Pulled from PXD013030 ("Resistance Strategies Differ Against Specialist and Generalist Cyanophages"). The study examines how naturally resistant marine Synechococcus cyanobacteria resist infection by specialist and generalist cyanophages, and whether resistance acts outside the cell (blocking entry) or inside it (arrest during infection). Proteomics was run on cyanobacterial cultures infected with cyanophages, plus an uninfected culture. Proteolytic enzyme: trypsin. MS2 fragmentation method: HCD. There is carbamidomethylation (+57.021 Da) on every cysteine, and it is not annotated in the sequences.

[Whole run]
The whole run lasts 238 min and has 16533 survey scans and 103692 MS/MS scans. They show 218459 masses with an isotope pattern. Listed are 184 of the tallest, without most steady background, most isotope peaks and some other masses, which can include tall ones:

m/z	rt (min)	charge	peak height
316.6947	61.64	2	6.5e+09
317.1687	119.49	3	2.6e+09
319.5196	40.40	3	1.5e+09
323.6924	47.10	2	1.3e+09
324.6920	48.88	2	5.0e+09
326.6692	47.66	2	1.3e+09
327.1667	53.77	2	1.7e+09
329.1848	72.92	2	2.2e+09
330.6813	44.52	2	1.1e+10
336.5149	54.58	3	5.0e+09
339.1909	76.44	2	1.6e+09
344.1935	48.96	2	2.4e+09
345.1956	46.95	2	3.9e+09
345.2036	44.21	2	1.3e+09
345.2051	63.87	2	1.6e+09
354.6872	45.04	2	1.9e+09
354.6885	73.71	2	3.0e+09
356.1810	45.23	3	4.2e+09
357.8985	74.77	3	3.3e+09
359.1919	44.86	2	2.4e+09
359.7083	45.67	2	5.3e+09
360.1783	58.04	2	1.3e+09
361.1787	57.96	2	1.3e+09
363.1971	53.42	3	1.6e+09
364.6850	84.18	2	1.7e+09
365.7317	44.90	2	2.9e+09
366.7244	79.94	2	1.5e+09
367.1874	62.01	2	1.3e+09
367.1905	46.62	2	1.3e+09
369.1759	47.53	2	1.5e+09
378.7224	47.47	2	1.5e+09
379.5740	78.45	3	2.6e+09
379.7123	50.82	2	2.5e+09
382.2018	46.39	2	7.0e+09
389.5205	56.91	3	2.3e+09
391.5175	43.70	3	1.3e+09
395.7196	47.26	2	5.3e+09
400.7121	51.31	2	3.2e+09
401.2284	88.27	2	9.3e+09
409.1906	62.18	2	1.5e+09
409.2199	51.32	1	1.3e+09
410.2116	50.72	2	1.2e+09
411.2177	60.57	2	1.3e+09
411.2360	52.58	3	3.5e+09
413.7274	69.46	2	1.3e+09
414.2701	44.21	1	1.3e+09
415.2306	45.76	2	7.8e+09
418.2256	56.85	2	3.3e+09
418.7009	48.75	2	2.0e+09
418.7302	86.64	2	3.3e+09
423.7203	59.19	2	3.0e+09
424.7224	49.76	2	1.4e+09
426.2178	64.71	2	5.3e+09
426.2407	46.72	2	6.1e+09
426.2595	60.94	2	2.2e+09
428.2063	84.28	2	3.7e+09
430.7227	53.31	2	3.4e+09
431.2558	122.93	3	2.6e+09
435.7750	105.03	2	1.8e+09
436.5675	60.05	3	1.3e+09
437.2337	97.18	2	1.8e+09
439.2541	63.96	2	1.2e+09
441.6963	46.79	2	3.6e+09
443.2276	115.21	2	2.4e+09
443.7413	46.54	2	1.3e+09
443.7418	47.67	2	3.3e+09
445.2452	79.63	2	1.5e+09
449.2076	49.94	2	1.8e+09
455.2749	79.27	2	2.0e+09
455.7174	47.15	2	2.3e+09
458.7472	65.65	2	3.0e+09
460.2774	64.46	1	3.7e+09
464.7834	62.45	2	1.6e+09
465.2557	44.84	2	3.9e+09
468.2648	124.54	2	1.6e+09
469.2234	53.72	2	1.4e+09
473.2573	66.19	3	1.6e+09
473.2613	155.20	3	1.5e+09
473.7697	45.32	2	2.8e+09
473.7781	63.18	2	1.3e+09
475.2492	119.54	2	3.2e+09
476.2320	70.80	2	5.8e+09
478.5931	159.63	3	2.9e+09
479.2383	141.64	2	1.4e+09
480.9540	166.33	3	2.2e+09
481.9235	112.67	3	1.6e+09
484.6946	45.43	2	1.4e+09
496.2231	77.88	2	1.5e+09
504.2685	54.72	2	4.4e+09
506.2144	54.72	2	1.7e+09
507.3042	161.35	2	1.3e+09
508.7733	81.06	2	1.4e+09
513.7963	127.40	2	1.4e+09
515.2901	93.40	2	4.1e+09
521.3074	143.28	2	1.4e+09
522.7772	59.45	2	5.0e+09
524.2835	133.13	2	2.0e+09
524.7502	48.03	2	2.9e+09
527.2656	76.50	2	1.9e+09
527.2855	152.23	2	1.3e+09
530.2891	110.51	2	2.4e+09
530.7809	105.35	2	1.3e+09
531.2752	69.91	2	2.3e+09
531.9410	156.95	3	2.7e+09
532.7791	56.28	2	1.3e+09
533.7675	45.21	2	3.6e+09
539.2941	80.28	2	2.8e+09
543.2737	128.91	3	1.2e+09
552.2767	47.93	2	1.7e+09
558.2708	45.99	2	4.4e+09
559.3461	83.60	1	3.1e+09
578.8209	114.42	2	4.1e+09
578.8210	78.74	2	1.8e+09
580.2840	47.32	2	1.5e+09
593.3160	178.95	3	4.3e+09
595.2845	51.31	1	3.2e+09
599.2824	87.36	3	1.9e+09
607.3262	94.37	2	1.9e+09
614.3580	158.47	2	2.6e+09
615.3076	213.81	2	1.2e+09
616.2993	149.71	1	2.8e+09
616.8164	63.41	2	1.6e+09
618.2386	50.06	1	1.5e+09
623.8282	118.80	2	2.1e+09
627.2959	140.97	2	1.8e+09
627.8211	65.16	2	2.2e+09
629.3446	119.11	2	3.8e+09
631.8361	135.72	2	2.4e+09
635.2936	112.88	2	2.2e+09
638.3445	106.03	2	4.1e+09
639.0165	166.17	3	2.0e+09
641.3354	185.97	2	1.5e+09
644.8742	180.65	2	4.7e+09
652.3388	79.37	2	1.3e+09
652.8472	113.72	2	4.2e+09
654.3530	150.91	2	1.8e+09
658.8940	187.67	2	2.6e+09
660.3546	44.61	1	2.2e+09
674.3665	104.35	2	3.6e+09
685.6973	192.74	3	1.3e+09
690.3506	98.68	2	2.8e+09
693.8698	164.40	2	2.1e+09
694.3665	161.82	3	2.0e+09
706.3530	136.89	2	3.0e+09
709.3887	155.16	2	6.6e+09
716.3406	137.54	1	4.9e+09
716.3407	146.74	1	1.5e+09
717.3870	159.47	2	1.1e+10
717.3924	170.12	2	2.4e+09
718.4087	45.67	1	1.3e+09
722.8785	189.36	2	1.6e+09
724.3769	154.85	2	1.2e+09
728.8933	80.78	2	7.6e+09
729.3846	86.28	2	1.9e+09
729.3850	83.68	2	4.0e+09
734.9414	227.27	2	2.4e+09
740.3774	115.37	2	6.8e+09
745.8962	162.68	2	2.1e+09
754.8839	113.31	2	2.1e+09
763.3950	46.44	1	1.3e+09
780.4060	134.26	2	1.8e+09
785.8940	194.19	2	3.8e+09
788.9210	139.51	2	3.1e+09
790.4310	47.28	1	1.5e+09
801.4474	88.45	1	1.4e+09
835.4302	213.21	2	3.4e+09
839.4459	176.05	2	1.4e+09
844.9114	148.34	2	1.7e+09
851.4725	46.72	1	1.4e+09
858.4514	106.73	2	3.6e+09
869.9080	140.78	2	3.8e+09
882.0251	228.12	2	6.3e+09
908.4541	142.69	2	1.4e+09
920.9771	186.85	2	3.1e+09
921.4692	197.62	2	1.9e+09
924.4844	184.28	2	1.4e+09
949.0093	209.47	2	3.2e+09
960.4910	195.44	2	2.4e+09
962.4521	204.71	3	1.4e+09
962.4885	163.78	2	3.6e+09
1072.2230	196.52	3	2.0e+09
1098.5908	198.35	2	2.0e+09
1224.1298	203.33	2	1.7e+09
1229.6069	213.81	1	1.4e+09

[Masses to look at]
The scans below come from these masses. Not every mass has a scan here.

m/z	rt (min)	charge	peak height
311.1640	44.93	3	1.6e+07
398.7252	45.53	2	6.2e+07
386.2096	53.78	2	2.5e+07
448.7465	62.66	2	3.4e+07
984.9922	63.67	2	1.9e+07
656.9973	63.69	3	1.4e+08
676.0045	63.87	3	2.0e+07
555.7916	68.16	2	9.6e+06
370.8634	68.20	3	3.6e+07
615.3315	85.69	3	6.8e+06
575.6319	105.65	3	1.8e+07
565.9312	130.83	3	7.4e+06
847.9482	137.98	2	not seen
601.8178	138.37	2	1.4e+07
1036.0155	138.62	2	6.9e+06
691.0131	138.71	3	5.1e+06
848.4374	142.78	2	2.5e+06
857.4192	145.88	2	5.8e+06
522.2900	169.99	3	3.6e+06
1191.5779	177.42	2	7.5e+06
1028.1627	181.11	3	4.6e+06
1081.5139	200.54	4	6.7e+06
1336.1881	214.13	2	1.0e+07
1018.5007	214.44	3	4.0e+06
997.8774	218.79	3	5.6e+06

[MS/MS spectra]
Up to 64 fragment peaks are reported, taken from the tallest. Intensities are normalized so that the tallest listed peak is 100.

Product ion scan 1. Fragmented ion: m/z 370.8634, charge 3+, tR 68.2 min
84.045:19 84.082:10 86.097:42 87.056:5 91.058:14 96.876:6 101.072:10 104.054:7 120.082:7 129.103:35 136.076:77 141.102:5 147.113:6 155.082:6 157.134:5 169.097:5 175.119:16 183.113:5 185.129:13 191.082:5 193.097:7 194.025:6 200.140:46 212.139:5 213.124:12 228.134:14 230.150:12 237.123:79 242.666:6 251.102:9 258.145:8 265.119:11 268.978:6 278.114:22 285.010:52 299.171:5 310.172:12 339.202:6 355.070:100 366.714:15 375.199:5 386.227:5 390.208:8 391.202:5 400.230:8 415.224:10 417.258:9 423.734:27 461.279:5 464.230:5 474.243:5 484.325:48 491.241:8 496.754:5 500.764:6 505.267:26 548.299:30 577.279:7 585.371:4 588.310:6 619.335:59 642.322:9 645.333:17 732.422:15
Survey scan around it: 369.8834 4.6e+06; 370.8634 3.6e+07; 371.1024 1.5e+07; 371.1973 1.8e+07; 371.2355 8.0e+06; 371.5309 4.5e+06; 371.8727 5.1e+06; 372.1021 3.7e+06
Identified fragments:
84.08 → Imm-K-NH3
86.10 → Imm-L/I
87.06 → Imm-N
104.05 → Imm-M
129.10 → y1-H2O
136.08 → Imm-Y
147.11 → y1
157.13 → internal-LA-CO
185.13 → internal-LA
200.14 → internal-NL-CO
228.13 → internal-NL
237.12 → a2
265.12 → b2
278.11 → internal-YN
299.17 → internal-NLA
310.17 → y5(2+)
366.71 → y6(2+)
400.23 → y3-NH3
415.22 → y7-NH3(2+)
417.26 → y3
423.73 → y7(2+)
496.75 → y8-NH3(2+)
505.27 → y8(2+)
548.30 → y4
619.34 → y5
732.42 → y6
First choice: TYNLAMNRK
Assignment confidence: confident, 99%

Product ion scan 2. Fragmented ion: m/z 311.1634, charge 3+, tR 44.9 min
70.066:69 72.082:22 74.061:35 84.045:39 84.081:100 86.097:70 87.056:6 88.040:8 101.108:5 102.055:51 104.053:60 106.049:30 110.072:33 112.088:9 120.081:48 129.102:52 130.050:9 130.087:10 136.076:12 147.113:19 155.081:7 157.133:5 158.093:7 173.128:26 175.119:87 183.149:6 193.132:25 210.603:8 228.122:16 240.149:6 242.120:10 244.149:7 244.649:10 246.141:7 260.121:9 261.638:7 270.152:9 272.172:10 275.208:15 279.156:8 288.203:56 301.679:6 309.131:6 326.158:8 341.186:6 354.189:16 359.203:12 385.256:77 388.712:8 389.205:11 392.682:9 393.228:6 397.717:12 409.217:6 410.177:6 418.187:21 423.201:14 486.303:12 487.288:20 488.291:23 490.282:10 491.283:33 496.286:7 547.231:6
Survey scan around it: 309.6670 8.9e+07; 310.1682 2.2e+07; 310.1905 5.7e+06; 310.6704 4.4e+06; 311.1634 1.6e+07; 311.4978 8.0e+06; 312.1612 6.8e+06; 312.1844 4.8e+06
Identified fragments:
70.07 → Imm-P
84.05 → Imm-E-H2O
86.10 → Imm-L/I
87.06 → Imm-N
102.06 → Imm-E
104.05 → Imm-M
112.09 → Imm-R-NH3
158.09 → y1-NH3
175.12 → y1
193.13 → y3(2+)
288.20 → y2
354.19 → b3-CH4SO
385.26 → y3
418.19 → b3
496.29 → y4-H2O
547.23 → b4
First choice: M[Oxidation]RNEPIR
Assignment confidence: probable, 95%

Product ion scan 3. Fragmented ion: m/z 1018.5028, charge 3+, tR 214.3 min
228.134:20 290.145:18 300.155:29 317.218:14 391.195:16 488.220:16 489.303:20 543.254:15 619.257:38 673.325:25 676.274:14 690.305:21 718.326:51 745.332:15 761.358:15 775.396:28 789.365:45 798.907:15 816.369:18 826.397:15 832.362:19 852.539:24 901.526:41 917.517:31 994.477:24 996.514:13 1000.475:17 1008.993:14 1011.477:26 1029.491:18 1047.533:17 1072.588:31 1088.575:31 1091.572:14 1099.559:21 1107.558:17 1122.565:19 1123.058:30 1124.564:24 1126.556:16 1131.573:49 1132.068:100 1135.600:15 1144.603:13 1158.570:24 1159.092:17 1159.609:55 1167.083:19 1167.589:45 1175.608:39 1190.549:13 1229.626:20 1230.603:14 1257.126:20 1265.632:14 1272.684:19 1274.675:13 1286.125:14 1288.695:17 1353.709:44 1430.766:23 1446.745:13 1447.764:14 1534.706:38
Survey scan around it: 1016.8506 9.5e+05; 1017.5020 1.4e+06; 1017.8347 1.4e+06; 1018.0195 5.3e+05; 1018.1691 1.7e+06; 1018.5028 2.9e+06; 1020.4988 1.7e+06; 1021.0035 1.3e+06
Identified fragments:
300.16 → b3
317.22 → y3
488.22 → b5
489.30 → y5
619.26 → b6
718.33 → b7
789.37 → b8
917.52 → y9
1088.58 → y11
1099.56 → y23-CH4SO(2+)
1122.57 → y23-H2O(2+)
1123.06 → y23-NH3(2+)
1131.57 → y23(2+)
1132.07 → y23(2+) iso1
1167.08 → y24(2+)
1167.59 → y24(2+) iso1
1175.61 → y12
1288.70 → y13
First choice: ADIMGMVAPAGPMYQAGTLSGNPLAM[Oxidation]TAGIK with an M+3 precursor
Assignment confidence: possible, 60%
Could also be: ADIMGMVAPAGPM[Oxidation]YQAGTLSGNPLAMTAGIK with an M+3 precursor (unlikely, 30%); other (unlikely, 10%)
These differ only in where the modification sits.

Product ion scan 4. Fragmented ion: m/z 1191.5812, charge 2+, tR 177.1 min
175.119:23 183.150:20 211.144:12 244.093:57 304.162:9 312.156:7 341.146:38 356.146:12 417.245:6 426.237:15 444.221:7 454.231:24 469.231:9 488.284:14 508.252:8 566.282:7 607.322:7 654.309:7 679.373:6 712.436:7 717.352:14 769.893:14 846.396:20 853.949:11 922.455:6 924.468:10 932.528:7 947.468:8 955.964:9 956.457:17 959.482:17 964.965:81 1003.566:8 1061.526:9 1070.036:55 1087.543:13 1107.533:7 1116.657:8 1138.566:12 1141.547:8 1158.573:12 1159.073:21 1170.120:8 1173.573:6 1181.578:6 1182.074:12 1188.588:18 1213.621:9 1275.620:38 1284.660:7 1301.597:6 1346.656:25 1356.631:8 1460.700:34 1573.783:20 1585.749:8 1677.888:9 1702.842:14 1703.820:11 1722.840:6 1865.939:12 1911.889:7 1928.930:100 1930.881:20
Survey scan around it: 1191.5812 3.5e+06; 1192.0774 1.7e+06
Identified fragments:
175.12 → y1
183.15 → internal-PL-CO
211.14 → internal-PL
244.09 → b2
304.16 → y2
341.15 → b3
356.15 → internal-PEE
417.25 → y3
426.24 → a4
454.23 → b4
469.23 → internal-LPEE
488.28 → y4
566.28 → internal-PLPEE
654.31 → internal-PEELNA
717.35 → y6
846.40 → y7
922.46 → b8
955.96 → y17-H2O(2+)
956.46 → y17-NH3(2+)
959.48 → y8
964.97 → y17(2+)
1061.53 → y19-NH3(2+)
1070.04 → y19(2+)
1087.54 → y9
1107.53 → b10
1188.59 → y10
1275.62 → y11
1346.66 → y12
1460.70 → y13
1573.78 → y14
1702.84 → y15
1911.89 → y17-NH3
1928.93 → y17
First choice: DQPLPEELNASTQLENDALER
Assignment confidence: confident, 99%

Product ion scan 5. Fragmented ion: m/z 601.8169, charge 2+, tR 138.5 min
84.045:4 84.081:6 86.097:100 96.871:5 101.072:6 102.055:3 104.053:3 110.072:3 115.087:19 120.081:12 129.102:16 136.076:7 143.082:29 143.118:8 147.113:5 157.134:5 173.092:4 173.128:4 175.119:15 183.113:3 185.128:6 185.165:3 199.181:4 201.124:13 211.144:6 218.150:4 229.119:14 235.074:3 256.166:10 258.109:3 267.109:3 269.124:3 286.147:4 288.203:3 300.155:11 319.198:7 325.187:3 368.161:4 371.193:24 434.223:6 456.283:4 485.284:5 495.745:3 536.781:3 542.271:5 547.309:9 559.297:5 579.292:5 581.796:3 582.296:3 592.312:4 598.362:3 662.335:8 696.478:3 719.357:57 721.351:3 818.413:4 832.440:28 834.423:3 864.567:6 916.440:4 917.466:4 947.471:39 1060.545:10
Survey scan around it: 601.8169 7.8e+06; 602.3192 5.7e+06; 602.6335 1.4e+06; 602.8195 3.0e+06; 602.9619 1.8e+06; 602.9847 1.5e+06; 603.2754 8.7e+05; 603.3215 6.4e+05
Identified fragments:
84.08 → Imm-K-NH3
86.10 → Imm-L/I
115.09 → a2
129.10 → y1-H2O
143.08 → b2
147.11 → y1
157.13 → internal-AL-CO
173.09 → internal-TA
185.13 → internal-AL
201.12 → y2-NH3
218.15 → y2
229.12 → internal-LD
256.17 → b3
300.16 → internal-ALD
319.20 → y3
371.19 → b4
434.22 → y4
547.31 → y5
662.34 → y6
719.36 → y7
832.44 → y8
947.47 → y9
1060.55 → y10
First choice: AALDIGDLDTAK
Assignment confidence: confident, 99%

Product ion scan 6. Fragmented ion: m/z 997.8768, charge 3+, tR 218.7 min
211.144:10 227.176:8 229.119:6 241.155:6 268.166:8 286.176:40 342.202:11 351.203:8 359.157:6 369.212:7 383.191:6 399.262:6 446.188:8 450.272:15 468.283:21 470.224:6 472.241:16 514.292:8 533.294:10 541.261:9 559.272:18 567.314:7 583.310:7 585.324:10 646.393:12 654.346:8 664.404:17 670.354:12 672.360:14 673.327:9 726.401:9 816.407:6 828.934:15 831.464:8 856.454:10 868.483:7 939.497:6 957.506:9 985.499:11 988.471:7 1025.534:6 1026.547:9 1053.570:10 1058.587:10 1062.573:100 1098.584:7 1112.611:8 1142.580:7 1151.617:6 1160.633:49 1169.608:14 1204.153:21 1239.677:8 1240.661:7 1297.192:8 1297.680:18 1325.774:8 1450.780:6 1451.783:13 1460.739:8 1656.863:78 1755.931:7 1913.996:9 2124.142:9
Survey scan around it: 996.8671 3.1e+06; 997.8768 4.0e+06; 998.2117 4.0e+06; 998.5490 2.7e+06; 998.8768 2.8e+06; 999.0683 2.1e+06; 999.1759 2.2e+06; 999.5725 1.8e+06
Identified fragments:
211.14 → internal-PI
227.18 → internal-II
229.12 → internal-ID
268.17 → b3-H2O
286.18 → b3
342.20 → internal-IID
369.21 → internal-PIGT
399.26 → b4
468.28 → internal-PIGTV
514.29 → b5
533.29 → y5
567.31 → b6-H2O
585.32 → b6
654.35 → b7-H2O
670.35 → y6
672.36 → b7
828.93 → y15(2+)
856.45 → y8
868.48 → b9
957.51 → y18(2+)
985.50 → y9
1053.57 → y20-H2O(2+)
1062.57 → y20(2+)
1098.58 → y10
1151.62 → y11-H2O
1160.63 → y22(2+)
1169.61 → y11
1204.15 → y23(2+)
1239.68 → y24(2+)
1297.19 → y25(2+)
1297.68 → y12
1460.74 → y13
1656.86 → y15
1755.93 → y16
1914.00 → y18
2124.14 → y20
First choice: TAIIDASPVPIGTVPVYQALESVHGSIEK
Assignment confidence: confident, 99%

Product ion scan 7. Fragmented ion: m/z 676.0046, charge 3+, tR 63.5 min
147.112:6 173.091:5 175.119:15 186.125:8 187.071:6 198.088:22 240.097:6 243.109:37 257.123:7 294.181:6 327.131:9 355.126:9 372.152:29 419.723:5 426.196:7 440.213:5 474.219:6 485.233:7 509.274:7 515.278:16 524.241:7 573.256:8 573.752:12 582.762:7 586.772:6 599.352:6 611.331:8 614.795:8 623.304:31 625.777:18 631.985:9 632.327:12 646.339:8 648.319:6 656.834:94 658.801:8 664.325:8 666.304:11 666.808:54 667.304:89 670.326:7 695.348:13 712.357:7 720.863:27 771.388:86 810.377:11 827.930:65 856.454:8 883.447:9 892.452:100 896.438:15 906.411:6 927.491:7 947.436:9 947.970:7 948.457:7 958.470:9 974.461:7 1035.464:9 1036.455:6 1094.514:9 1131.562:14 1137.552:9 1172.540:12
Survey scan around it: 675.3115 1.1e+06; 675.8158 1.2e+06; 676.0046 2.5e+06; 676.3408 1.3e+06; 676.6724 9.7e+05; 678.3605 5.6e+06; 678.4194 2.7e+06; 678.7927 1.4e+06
Identified fragments: none made
First choice: not identified

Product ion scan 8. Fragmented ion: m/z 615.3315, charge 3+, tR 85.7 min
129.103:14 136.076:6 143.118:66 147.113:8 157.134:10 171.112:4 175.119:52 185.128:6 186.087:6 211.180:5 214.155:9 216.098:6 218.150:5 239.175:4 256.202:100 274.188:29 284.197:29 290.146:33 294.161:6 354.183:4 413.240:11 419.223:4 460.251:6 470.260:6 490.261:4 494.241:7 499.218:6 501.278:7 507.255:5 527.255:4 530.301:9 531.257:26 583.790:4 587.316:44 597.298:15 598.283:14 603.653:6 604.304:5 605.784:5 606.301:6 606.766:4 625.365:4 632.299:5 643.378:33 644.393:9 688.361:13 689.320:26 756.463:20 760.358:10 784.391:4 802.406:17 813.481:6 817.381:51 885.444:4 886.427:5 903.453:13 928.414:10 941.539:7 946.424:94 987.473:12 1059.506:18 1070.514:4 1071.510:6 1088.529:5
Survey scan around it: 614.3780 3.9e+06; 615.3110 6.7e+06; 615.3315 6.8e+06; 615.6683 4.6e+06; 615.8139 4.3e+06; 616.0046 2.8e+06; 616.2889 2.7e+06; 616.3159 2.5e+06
Identified fragments:
129.10 → y1-H2O
147.11 → y1
186.09 → internal-GGA
216.10 → internal-ASG
218.15 → y2
284.20 → internal-LIG
294.16 → y7(2+)
419.22 → y5
490.26 → y6
507.26 → y11-H2O(2+)
587.32 → y7
625.37 → b7-H2O
643.38 → b7
688.36 → y8
756.46 → b8
784.39 → y9-H2O
802.41 → y9
813.48 → b9
885.44 → y10-H2O
886.43 → y10-NH3
903.45 → y10
941.54 → b10
1070.51 → y12-H2O
1071.51 → y12-NH3
1088.53 → y12
First choice: KSAATALIGQTNTPASGGAK
Assignment confidence: probable, 90%

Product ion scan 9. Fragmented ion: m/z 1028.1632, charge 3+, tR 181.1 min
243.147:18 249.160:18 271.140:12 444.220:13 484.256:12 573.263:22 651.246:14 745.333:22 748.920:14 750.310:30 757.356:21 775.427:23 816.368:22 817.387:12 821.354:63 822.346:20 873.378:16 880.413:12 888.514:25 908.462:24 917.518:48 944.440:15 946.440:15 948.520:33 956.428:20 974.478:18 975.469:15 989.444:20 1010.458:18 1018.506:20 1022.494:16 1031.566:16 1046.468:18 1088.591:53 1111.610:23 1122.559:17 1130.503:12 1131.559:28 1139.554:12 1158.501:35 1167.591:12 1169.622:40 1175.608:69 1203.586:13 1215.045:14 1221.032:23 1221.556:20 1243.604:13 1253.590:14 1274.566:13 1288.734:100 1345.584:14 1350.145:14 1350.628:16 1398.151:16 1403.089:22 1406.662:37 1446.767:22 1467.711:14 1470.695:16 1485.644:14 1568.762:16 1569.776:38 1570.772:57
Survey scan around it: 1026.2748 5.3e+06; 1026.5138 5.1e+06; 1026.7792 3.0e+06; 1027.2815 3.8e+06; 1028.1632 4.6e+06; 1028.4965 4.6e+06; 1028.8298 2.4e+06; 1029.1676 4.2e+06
Identified fragments:
651.25 → b6
750.31 → b7
821.35 → b8
917.52 → y9
989.44 → b10
1022.49 → precursor-NH3(3+)
1031.57 → y10
1046.47 → b11
1088.59 → y11
1111.61 → y12-CH4SO
1122.56 → y23-H2O(2+)
1131.56 → y23(2+)
1175.61 → y12
1274.57 → b13
1446.77 → y15
First choice: ADIM[Dioxidation]GMVAPAGPMYQAGTLSGNPLAM[Oxidation]TAGIK
Assignment confidence: unlikely, 20%
Could also be: ADIMGM[Dioxidation]VAPAGPMYQAGTLSGNPLAM[Oxidation]TAGIK (unlikely, 15%); other (likely, 65%)
These differ only in where the modification sits.

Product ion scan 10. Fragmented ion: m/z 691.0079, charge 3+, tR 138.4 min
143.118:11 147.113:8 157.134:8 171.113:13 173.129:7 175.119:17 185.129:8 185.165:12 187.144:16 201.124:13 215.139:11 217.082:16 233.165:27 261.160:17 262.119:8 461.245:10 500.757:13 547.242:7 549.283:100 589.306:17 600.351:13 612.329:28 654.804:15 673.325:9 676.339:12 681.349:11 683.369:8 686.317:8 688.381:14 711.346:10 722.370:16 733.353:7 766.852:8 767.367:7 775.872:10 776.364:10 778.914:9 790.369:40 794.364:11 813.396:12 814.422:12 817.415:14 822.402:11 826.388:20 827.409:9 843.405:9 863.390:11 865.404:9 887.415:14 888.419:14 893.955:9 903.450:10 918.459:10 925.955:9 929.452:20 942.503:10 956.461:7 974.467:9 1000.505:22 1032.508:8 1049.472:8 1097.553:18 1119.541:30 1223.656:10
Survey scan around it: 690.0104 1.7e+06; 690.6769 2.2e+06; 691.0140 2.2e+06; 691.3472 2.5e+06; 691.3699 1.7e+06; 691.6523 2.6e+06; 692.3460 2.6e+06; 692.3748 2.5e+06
Identified fragments:
175.12 → y1
187.14 → a2
215.14 → b2
500.76 → y9(2+)
547.24 → y4
549.28 → y10(2+)
733.35 → y6
790.37 → y7
827.41 → b8-H2O
903.45 → y8
956.46 → b9-H2O
974.47 → b9
1000.51 → y9
1097.55 → y10
First choice: ITSLAEETEPPIGSVENER
Assignment confidence: probable, 90%

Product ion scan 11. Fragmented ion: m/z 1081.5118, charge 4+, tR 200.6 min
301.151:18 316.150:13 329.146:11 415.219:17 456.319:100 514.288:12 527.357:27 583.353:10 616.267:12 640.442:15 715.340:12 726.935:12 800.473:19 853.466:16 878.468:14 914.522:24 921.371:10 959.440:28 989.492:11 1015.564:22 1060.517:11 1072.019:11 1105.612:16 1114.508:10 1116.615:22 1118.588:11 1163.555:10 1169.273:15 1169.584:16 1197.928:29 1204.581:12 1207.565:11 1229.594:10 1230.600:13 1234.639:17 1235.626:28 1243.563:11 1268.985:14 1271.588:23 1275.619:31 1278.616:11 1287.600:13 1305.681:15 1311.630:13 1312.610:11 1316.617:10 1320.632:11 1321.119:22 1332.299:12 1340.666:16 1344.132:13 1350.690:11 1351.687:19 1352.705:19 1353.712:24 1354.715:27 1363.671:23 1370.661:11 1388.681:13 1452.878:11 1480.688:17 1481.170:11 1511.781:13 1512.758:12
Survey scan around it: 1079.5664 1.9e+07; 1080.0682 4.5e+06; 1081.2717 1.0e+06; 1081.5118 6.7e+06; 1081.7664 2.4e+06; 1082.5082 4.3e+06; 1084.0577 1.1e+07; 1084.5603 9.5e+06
Identified fragments: none made
First choice: no peptide assigned

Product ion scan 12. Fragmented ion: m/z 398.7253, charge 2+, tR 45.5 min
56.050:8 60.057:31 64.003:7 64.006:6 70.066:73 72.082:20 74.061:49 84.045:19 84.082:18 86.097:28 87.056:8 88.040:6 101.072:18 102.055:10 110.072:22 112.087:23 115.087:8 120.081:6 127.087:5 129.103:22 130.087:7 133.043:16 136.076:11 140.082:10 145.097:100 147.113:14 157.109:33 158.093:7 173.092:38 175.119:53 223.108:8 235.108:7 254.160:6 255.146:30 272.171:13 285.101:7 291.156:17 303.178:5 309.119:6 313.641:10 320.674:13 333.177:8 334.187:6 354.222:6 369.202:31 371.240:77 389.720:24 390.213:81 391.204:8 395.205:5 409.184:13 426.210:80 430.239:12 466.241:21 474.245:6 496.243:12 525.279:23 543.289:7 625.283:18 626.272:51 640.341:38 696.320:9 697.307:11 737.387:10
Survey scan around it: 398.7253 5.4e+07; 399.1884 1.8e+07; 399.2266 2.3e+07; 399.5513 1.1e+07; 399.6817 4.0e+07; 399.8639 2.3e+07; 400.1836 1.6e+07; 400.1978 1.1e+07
Identified fragments:
70.07 → Imm-P
72.08 → Imm-V
88.04 → Imm-D
112.09 → Imm-R-NH3
157.11 → y1-H2O
158.09 → y1-NH3
175.12 → y1
254.16 → b2
255.15 → y2-NH3
272.17 → y2
320.67 → y6(2+)
371.24 → y3
389.72 → precursor-H2O(2+)
390.21 → precursor-NH3(2+)
409.18 → b4-NH3
426.21 → b4
525.28 → b5
543.29 → y5
640.34 → y6
First choice: RPGDVPR
Assignment confidence: confident, 99%

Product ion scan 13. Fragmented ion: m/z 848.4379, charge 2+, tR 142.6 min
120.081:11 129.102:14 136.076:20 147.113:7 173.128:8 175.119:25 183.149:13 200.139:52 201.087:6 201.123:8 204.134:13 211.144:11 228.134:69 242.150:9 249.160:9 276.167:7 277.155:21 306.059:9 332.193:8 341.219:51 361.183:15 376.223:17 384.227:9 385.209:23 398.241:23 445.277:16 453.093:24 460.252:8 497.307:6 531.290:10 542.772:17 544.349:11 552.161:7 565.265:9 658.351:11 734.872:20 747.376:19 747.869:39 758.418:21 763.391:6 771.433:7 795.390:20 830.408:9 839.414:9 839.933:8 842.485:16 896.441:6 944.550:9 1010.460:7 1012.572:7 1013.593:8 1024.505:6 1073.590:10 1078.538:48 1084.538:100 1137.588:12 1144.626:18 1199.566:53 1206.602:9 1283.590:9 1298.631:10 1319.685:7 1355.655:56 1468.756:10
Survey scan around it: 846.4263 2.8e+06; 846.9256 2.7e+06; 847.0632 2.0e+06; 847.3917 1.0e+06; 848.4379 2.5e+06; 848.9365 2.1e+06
Identified fragments:
175.12 → y1
200.14 → a2
228.13 → b2
242.15 → internal-AVA
341.22 → b3
361.18 → y3
385.21 → internal-IGVD
398.24 → b4
460.25 → y4
497.31 → b5
531.29 → y5
542.77 → y11(2+)
734.87 → y15(2+)
758.42 → y8
1084.54 → y11
1199.57 → y12
1298.63 → y13
1355.66 → y14
First choice: NLIGVDPNN[Deamidated]GAVAVADR
Assignment confidence: probable, 85%
Could also be: NLIGVDPN[Deamidated]NGAVAVADR (unlikely, 10%)
These differ only in where the modification sits.

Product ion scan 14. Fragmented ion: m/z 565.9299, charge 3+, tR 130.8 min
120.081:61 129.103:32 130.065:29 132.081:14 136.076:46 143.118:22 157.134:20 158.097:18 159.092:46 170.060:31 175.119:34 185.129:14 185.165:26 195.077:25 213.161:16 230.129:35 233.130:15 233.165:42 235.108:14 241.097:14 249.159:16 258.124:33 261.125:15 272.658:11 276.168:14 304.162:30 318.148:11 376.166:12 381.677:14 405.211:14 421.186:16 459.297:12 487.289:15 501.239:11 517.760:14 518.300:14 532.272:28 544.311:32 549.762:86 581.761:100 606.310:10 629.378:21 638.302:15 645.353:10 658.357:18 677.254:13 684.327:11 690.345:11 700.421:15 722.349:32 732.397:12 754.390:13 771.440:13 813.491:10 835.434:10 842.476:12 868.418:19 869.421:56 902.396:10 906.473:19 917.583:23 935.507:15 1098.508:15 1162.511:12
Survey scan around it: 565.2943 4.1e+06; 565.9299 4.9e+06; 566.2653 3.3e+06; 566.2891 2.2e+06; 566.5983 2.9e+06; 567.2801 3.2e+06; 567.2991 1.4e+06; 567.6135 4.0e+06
Identified fragments:
136.08 → Imm-Y
159.09 → Imm-W
175.12 → y1
230.13 → a2
258.12 → b2
421.19 → b3
549.76 → y10-CH4SO(2+)
581.76 → y10(2+)
638.30 → y11(2+)
684.33 → y6
902.40 → y8
1098.51 → y10-CH4SO
1162.51 → y10
First choice: WAYLPYAM[Oxidation]HM[Oxidation]AGPR
Assignment confidence: probable, 90%

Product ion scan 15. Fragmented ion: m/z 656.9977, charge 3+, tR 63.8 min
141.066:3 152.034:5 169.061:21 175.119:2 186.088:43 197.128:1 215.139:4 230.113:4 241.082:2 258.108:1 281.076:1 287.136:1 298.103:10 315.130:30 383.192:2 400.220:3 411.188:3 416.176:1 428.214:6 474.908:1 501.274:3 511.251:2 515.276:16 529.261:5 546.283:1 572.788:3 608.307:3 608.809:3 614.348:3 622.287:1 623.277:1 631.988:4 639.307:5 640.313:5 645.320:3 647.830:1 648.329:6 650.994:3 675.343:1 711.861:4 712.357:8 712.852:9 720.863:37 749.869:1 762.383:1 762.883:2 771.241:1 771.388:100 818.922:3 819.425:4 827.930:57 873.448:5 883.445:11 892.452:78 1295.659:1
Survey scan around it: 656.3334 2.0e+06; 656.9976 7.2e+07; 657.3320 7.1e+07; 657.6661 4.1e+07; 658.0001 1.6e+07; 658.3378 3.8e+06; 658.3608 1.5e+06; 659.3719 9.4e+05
Identified fragments:
169.06 → b2-NH3
175.12 → y1
186.09 → b2
197.13 → internal-LT-H2O
215.14 → internal-LT
230.11 → internal-TQ
258.11 → internal-QE
287.14 → a3
298.10 → b3-NH3
315.13 → b3
400.22 → a4
411.19 → b4-NH3
428.21 → b4
501.27 → y4
511.25 → b5-H2O
515.28 → y9(2+)
529.26 → b5
572.79 → y10(2+)
608.31 → y11(2+)
608.81 → y11(2+) iso1
639.31 → b6-H2O
650.99 → precursor-H2O(3+)
675.34 → y6
711.86 → y13-H2O(2+)
712.36 → y13-NH3(2+)
712.85 → y13-NH3(2+) iso1
720.86 → y13(2+)
762.38 → y14-H2O(2+)
762.88 → y14-H2O(2+) iso1
771.39 → y14(2+)
818.92 → y15-H2O(2+)
819.43 → y15-H2O(2+) iso1
827.93 → y15(2+)
873.45 → y8
883.45 → y16-H2O(2+)
892.45 → y16(2+)
First choice: GQELTQPADRPTSSPQTR
Assignment confidence: confident, 99%

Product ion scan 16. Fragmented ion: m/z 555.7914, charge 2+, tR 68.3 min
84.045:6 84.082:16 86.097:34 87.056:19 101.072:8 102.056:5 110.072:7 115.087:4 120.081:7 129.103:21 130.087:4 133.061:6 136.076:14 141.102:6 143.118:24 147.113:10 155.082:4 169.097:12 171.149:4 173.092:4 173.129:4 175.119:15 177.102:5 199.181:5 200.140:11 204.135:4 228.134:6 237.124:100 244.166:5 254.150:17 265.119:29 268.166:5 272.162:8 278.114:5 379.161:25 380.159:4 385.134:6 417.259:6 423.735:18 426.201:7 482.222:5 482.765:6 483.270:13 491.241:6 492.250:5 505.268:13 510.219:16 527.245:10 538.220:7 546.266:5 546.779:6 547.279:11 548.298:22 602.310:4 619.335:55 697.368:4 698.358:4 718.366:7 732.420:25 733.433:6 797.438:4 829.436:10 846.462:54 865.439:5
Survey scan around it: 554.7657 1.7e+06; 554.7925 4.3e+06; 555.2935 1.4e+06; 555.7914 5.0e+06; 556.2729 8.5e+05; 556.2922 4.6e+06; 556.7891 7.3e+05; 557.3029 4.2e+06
Same neutral mass as scan 1, at another charge and at about the same time. Recurring here: scan 1's b2, y1, y3, y4, y5, y6, y7(2+) and y8(2+).
Identified fragments:
84.08 → Imm-K-NH3
86.10 → Imm-L/I
87.06 → Imm-N
129.10 → y1-H2O
130.09 → y1-NH3
136.08 → Imm-Y
147.11 → y1
200.14 → internal-NL-CO
228.13 → internal-NL
237.12 → a2
265.12 → b2
278.11 → internal-YN
379.16 → b3
417.26 → y3
423.74 → y7(2+)
492.25 → b4
505.27 → y8(2+)
547.28 → precursor-NH3(2+)
548.30 → y4
602.31 → y5-NH3
619.34 → y5
732.42 → y6
829.44 → y7-NH3
846.46 → y7
First choice: TYNLAMNRK
Assignment confidence: confident, 99%

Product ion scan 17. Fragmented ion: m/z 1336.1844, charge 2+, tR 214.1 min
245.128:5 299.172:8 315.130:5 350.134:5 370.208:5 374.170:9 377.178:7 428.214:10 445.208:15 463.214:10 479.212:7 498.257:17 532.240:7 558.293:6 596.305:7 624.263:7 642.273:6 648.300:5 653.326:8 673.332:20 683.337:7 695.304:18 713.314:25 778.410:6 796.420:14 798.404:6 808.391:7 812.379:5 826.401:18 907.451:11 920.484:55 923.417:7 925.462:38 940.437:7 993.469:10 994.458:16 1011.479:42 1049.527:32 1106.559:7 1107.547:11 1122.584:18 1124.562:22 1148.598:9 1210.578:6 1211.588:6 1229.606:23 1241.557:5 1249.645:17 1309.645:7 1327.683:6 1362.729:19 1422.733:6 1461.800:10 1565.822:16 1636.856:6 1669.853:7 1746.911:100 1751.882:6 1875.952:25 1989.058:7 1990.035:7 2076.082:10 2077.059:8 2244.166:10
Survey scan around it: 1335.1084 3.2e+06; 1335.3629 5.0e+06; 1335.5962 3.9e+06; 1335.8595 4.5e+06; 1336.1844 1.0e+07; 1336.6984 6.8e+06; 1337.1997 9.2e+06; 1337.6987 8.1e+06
Identified fragments:
315.13 → internal-GEQ
377.18 → y3
428.21 → b4
479.21 → internal-YISD
498.26 → internal-PASLE
596.31 → b6
653.33 → y5
683.34 → b7
778.41 → b8-H2O
796.42 → b8
907.45 → b9-H2O
920.48 → y8
925.46 → b9
1049.53 → y9
1122.58 → y21(2+)
1148.60 → y10
1210.58 → b12
1211.59 → b12 iso1
1249.65 → y11
1309.65 → b13
1327.68 → precursor-NH3(2+)
1362.73 → y12
1422.73 → b14
1461.80 → y13
1746.91 → y16
1751.88 → b17
1875.95 → y17
2076.08 → y19
2244.17 → y21
First choice: LGEQPASLEPGMVLTVEPGLYISDR
Assignment confidence: confident, 98%

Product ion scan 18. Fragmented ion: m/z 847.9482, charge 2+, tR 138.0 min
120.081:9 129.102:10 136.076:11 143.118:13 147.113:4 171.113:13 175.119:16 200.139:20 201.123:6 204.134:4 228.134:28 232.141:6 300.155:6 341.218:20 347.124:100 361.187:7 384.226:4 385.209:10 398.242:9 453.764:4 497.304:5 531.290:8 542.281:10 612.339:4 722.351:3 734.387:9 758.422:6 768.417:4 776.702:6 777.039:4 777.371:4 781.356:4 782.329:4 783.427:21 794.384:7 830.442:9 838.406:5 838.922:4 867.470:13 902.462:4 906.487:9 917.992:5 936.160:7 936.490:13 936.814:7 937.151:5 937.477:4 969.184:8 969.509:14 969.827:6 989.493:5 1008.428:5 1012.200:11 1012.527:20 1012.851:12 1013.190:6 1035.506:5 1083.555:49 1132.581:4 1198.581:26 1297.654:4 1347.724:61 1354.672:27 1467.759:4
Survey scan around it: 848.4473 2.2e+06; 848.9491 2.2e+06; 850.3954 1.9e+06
Relative to scan 13, the neutral mass is about 0.98 Da lighter. The peaks in common include scan 13's b2, b3, b4, b5, y1, y3, y5 and y8. Moved by the same mass, divided by the ion's charge: that scan's y11 to 1083.56, y11(2+) to 542.28, y12 to 1198.58, y13 to 1297.65, y14 to 1354.67.
Identified fragments:
175.12 → y1
200.14 → a2
228.13 → b2
341.22 → b3
361.19 → y3
385.21 → internal-IGVD
398.24 → b4
497.30 → b5
531.29 → y5
542.28 → y11(2+)
612.34 → b6
734.39 → y15(2+)
758.42 → y8
937.48 → b9
1083.56 → y11
1198.58 → y12
1297.65 → y13
1354.67 → y14
1467.76 → y15
First choice: NLIGVDPNNGAVAVADR
Assignment confidence: confident, 99%

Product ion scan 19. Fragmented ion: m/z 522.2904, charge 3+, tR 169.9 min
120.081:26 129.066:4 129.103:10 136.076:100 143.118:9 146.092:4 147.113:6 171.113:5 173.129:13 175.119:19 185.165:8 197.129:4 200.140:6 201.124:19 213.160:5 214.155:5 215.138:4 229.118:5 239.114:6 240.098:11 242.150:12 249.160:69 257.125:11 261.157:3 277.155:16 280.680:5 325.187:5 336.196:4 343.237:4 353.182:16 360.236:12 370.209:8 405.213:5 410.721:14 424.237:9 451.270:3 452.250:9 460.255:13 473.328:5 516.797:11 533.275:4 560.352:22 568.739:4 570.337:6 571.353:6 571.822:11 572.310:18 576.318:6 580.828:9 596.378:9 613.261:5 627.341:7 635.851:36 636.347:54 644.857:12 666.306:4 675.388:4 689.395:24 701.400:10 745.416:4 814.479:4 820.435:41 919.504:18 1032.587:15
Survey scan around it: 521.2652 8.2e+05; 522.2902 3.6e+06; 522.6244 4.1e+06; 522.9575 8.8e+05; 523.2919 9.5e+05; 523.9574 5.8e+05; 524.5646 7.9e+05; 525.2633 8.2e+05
Identified fragments:
136.08 → Imm-Y
143.12 → internal-LG-CO
171.11 → internal-LG
173.13 → internal-SL-CO
175.12 → y1
185.17 → internal-LV-CO
201.12 → internal-SL
213.16 → internal-LV
214.16 → internal-LQ-CO
242.15 → internal-LQ
249.16 → a2
257.13 → internal-QQ
277.16 → b2
280.68 → y5(2+)
336.20 → y6-H2O(2+)
360.24 → y3
370.21 → internal-LQQ
405.21 → b3
410.72 → y7(2+)
460.26 → y8(2+)
516.80 → y9(2+)
533.28 → b4
560.35 → y5
571.82 → y10-H2O(2+)
572.31 → y10-NH3(2+)
580.83 → y10(2+)
635.85 → y11-H2O(2+)
636.35 → y11-NH3(2+)
644.86 → y11(2+)
689.40 → y6
701.40 → y12(2+)
820.44 → y7
919.50 → y8
1032.59 → y9
First choice: YLQQLVMESLGKR
Assignment confidence: confident, 99%

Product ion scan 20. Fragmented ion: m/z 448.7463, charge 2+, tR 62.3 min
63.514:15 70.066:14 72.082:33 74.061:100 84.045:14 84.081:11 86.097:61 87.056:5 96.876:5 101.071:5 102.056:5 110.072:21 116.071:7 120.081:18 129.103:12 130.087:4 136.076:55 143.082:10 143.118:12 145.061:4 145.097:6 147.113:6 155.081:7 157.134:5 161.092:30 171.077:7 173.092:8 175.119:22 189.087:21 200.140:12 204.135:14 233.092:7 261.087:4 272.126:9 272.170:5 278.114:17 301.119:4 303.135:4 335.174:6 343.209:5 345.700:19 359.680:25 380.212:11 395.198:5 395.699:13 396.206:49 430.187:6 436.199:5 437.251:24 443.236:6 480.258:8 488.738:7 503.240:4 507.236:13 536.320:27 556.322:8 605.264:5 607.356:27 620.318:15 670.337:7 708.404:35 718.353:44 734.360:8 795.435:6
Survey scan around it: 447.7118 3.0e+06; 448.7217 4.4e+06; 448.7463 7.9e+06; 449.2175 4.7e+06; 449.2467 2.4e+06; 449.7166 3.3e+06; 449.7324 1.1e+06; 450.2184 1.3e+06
Identified fragments:
72.08 → Imm-V
74.06 → a1
136.08 → Imm-Y
145.10 → internal-TA-CO
155.08 → internal-TA-H2O
161.09 → a2
171.08 → b2-H2O
173.09 → internal-TA
175.12 → y1
189.09 → b2
272.13 → b3-H2O
345.70 → y6-H2O(2+)
437.25 → y3
536.32 → y4
607.36 → y5
708.40 → y6
795.44 → y7
First choice: TSTAVYVR
Assignment confidence: confident, 99%

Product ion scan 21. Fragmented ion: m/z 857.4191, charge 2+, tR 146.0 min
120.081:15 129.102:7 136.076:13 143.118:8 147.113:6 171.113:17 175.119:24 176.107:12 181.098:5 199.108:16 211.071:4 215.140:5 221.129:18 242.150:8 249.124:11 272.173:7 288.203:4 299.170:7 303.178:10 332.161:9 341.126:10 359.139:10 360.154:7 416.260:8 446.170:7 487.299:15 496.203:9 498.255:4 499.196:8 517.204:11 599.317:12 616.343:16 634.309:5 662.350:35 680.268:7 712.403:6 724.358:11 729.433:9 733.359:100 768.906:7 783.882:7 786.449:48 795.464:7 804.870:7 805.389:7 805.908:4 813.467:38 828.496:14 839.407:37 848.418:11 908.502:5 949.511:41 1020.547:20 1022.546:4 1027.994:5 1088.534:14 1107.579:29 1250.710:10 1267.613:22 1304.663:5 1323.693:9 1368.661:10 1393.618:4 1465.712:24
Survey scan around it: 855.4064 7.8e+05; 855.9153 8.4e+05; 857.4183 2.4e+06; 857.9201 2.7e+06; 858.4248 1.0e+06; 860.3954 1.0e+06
Identified fragments:
120.08 → Imm-F
136.08 → Imm-Y
143.12 → internal-GL-CO
171.11 → internal-GL
175.12 → y1
181.10 → internal-TP-H2O
199.11 → internal-TP
221.13 → a2
242.15 → internal-IQ
249.12 → b2
303.18 → y2
341.13 → internal-PTC-H2O
359.14 → internal-PTC
416.26 → y3
446.17 → internal-PTCS
487.30 → y4
517.20 → internal-PTCSA
599.32 → y5-NH3
616.34 → y5
634.31 → y11(2+)
680.27 → internal-PTCSAY
712.40 → y6-NH3
724.36 → y13-H2O(2+)
729.43 → y6
733.36 → y13(2+)
783.88 → y14(2+)
786.45 → y7
848.42 → precursor-H2O(2+)
949.51 → y8
1020.55 → y9
1107.58 → y10
1267.61 → y11
1368.66 → y12
1465.71 → y13
First choice: FTPTCSAYGLEAIQR
Assignment confidence: confident, 99%

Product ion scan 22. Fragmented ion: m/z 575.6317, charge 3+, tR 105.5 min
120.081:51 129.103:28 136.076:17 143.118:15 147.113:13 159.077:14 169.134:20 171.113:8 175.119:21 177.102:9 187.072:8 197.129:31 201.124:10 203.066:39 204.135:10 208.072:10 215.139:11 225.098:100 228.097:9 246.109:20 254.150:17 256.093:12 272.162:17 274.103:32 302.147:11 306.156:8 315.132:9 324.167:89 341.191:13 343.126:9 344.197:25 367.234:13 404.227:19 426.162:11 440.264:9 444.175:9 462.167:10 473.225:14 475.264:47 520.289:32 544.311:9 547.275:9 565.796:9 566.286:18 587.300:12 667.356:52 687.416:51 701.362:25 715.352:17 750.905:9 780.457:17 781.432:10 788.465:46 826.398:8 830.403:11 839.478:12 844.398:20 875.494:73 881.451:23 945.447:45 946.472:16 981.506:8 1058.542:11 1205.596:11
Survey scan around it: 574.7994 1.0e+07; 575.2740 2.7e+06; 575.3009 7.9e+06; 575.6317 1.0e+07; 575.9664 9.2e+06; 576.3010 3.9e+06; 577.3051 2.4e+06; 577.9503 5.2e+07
Identified fragments:
120.08 → Imm-F
129.10 → y1-H2O
147.11 → y1
225.10 → b2
306.16 → b3-H2O
324.17 → b3
341.19 → y3
344.20 → internal-PVF
440.26 → y4
473.23 → y8(2+)
520.29 → b5
587.30 → y5
667.36 → b6
701.36 → y12(2+)
715.35 → y6
750.91 → y13(2+)
826.40 → y7-H2O
844.40 → y7
881.45 → y8-CH4SO
945.45 → y8
1058.54 → y9
1205.60 → y10
First choice: SHVPVFITEQM[Oxidation]VGHK
Assignment confidence: confident, 99%

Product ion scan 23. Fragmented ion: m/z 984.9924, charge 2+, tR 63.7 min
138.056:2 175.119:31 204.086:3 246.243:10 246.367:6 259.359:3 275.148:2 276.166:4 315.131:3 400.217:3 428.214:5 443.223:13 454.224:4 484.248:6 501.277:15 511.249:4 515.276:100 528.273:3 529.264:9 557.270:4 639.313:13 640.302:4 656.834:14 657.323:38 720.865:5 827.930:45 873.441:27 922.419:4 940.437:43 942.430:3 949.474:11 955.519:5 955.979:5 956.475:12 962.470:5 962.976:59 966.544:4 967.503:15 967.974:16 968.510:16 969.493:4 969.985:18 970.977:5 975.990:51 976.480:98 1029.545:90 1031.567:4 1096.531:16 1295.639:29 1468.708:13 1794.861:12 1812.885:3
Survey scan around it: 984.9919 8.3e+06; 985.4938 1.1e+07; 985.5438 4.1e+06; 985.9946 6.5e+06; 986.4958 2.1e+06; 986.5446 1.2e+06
Same neutral mass as scan 15, at another charge and at about the same time. Shared peaks include that scan's b4, b5, y1, y4, y8, y9(2+), y13(2+) and y15(2+).
Identified fragments:
175.12 → y1
276.17 → y2
315.13 → b3
400.22 → a4
428.21 → b4
484.25 → y4-NH3
501.28 → y4
511.25 → b5-H2O
515.28 → y9(2+)
529.26 → b5
639.31 → b6-H2O
640.30 → b6-NH3
656.83 → y12(2+)
657.32 → b6
720.87 → y13(2+)
827.93 → y15(2+)
873.44 → y8
922.42 → b9-H2O
940.44 → b9
956.48 → y17(2+)
975.99 → precursor-H2O(2+)
976.48 → precursor-NH3(2+)
1029.55 → y9
1096.53 → b10
1295.64 → y12-NH3
1468.71 → b14
1794.86 → b17
First choice: GQELTQPADRPTSSPQTR
Assignment confidence: confident, 99%

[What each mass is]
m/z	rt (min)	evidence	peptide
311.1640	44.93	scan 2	M[Oxidation]RNEPIR
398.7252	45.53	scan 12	RPGDVPR
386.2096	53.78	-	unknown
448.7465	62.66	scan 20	TSTAVYVR
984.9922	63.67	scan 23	GQELTQPADRPTSSPQTR
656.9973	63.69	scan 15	GQELTQPADRPTSSPQTR
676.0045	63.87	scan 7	unknown
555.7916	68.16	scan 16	TYNLAMNRK
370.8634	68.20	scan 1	TYNLAMNRK
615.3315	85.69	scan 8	KSAATALIGQTNTPASGGAK
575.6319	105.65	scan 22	SHVPVFITEQM[Oxidation]VGHK
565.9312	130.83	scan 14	WAYLPYAM[Oxidation]HM[Oxidation]AGPR
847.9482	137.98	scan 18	NLIGVDPNNGAVAVADR
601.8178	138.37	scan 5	AALDIGDLDTAK
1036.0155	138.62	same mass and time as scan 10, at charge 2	ITSLAEETEPPIGSVENER
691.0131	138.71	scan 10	ITSLAEETEPPIGSVENER
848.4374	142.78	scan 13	NLIGVDPNN[Deamidated]GAVAVADR (site uncertain)
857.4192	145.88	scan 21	FTPTCSAYGLEAIQR
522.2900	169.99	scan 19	YLQQLVMESLGKR
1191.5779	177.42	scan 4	DQPLPEELNASTQLENDALER
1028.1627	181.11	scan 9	ADIM[Dioxidation]GMVAPAGPMYQAGTLSGNPLAM[Oxidation]TAGIK (only a guess)
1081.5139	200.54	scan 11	unknown
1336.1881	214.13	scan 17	LGEQPASLEPGMVLTVEPGLYISDR
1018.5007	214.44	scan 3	ADIMGMVAPAGPMYQAGTLSGNPLAM[Oxidation]TAGIK with an M+3 precursor (site uncertain)
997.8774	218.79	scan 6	TAIIDASPVPIGTVPVYQALESVHGSIEK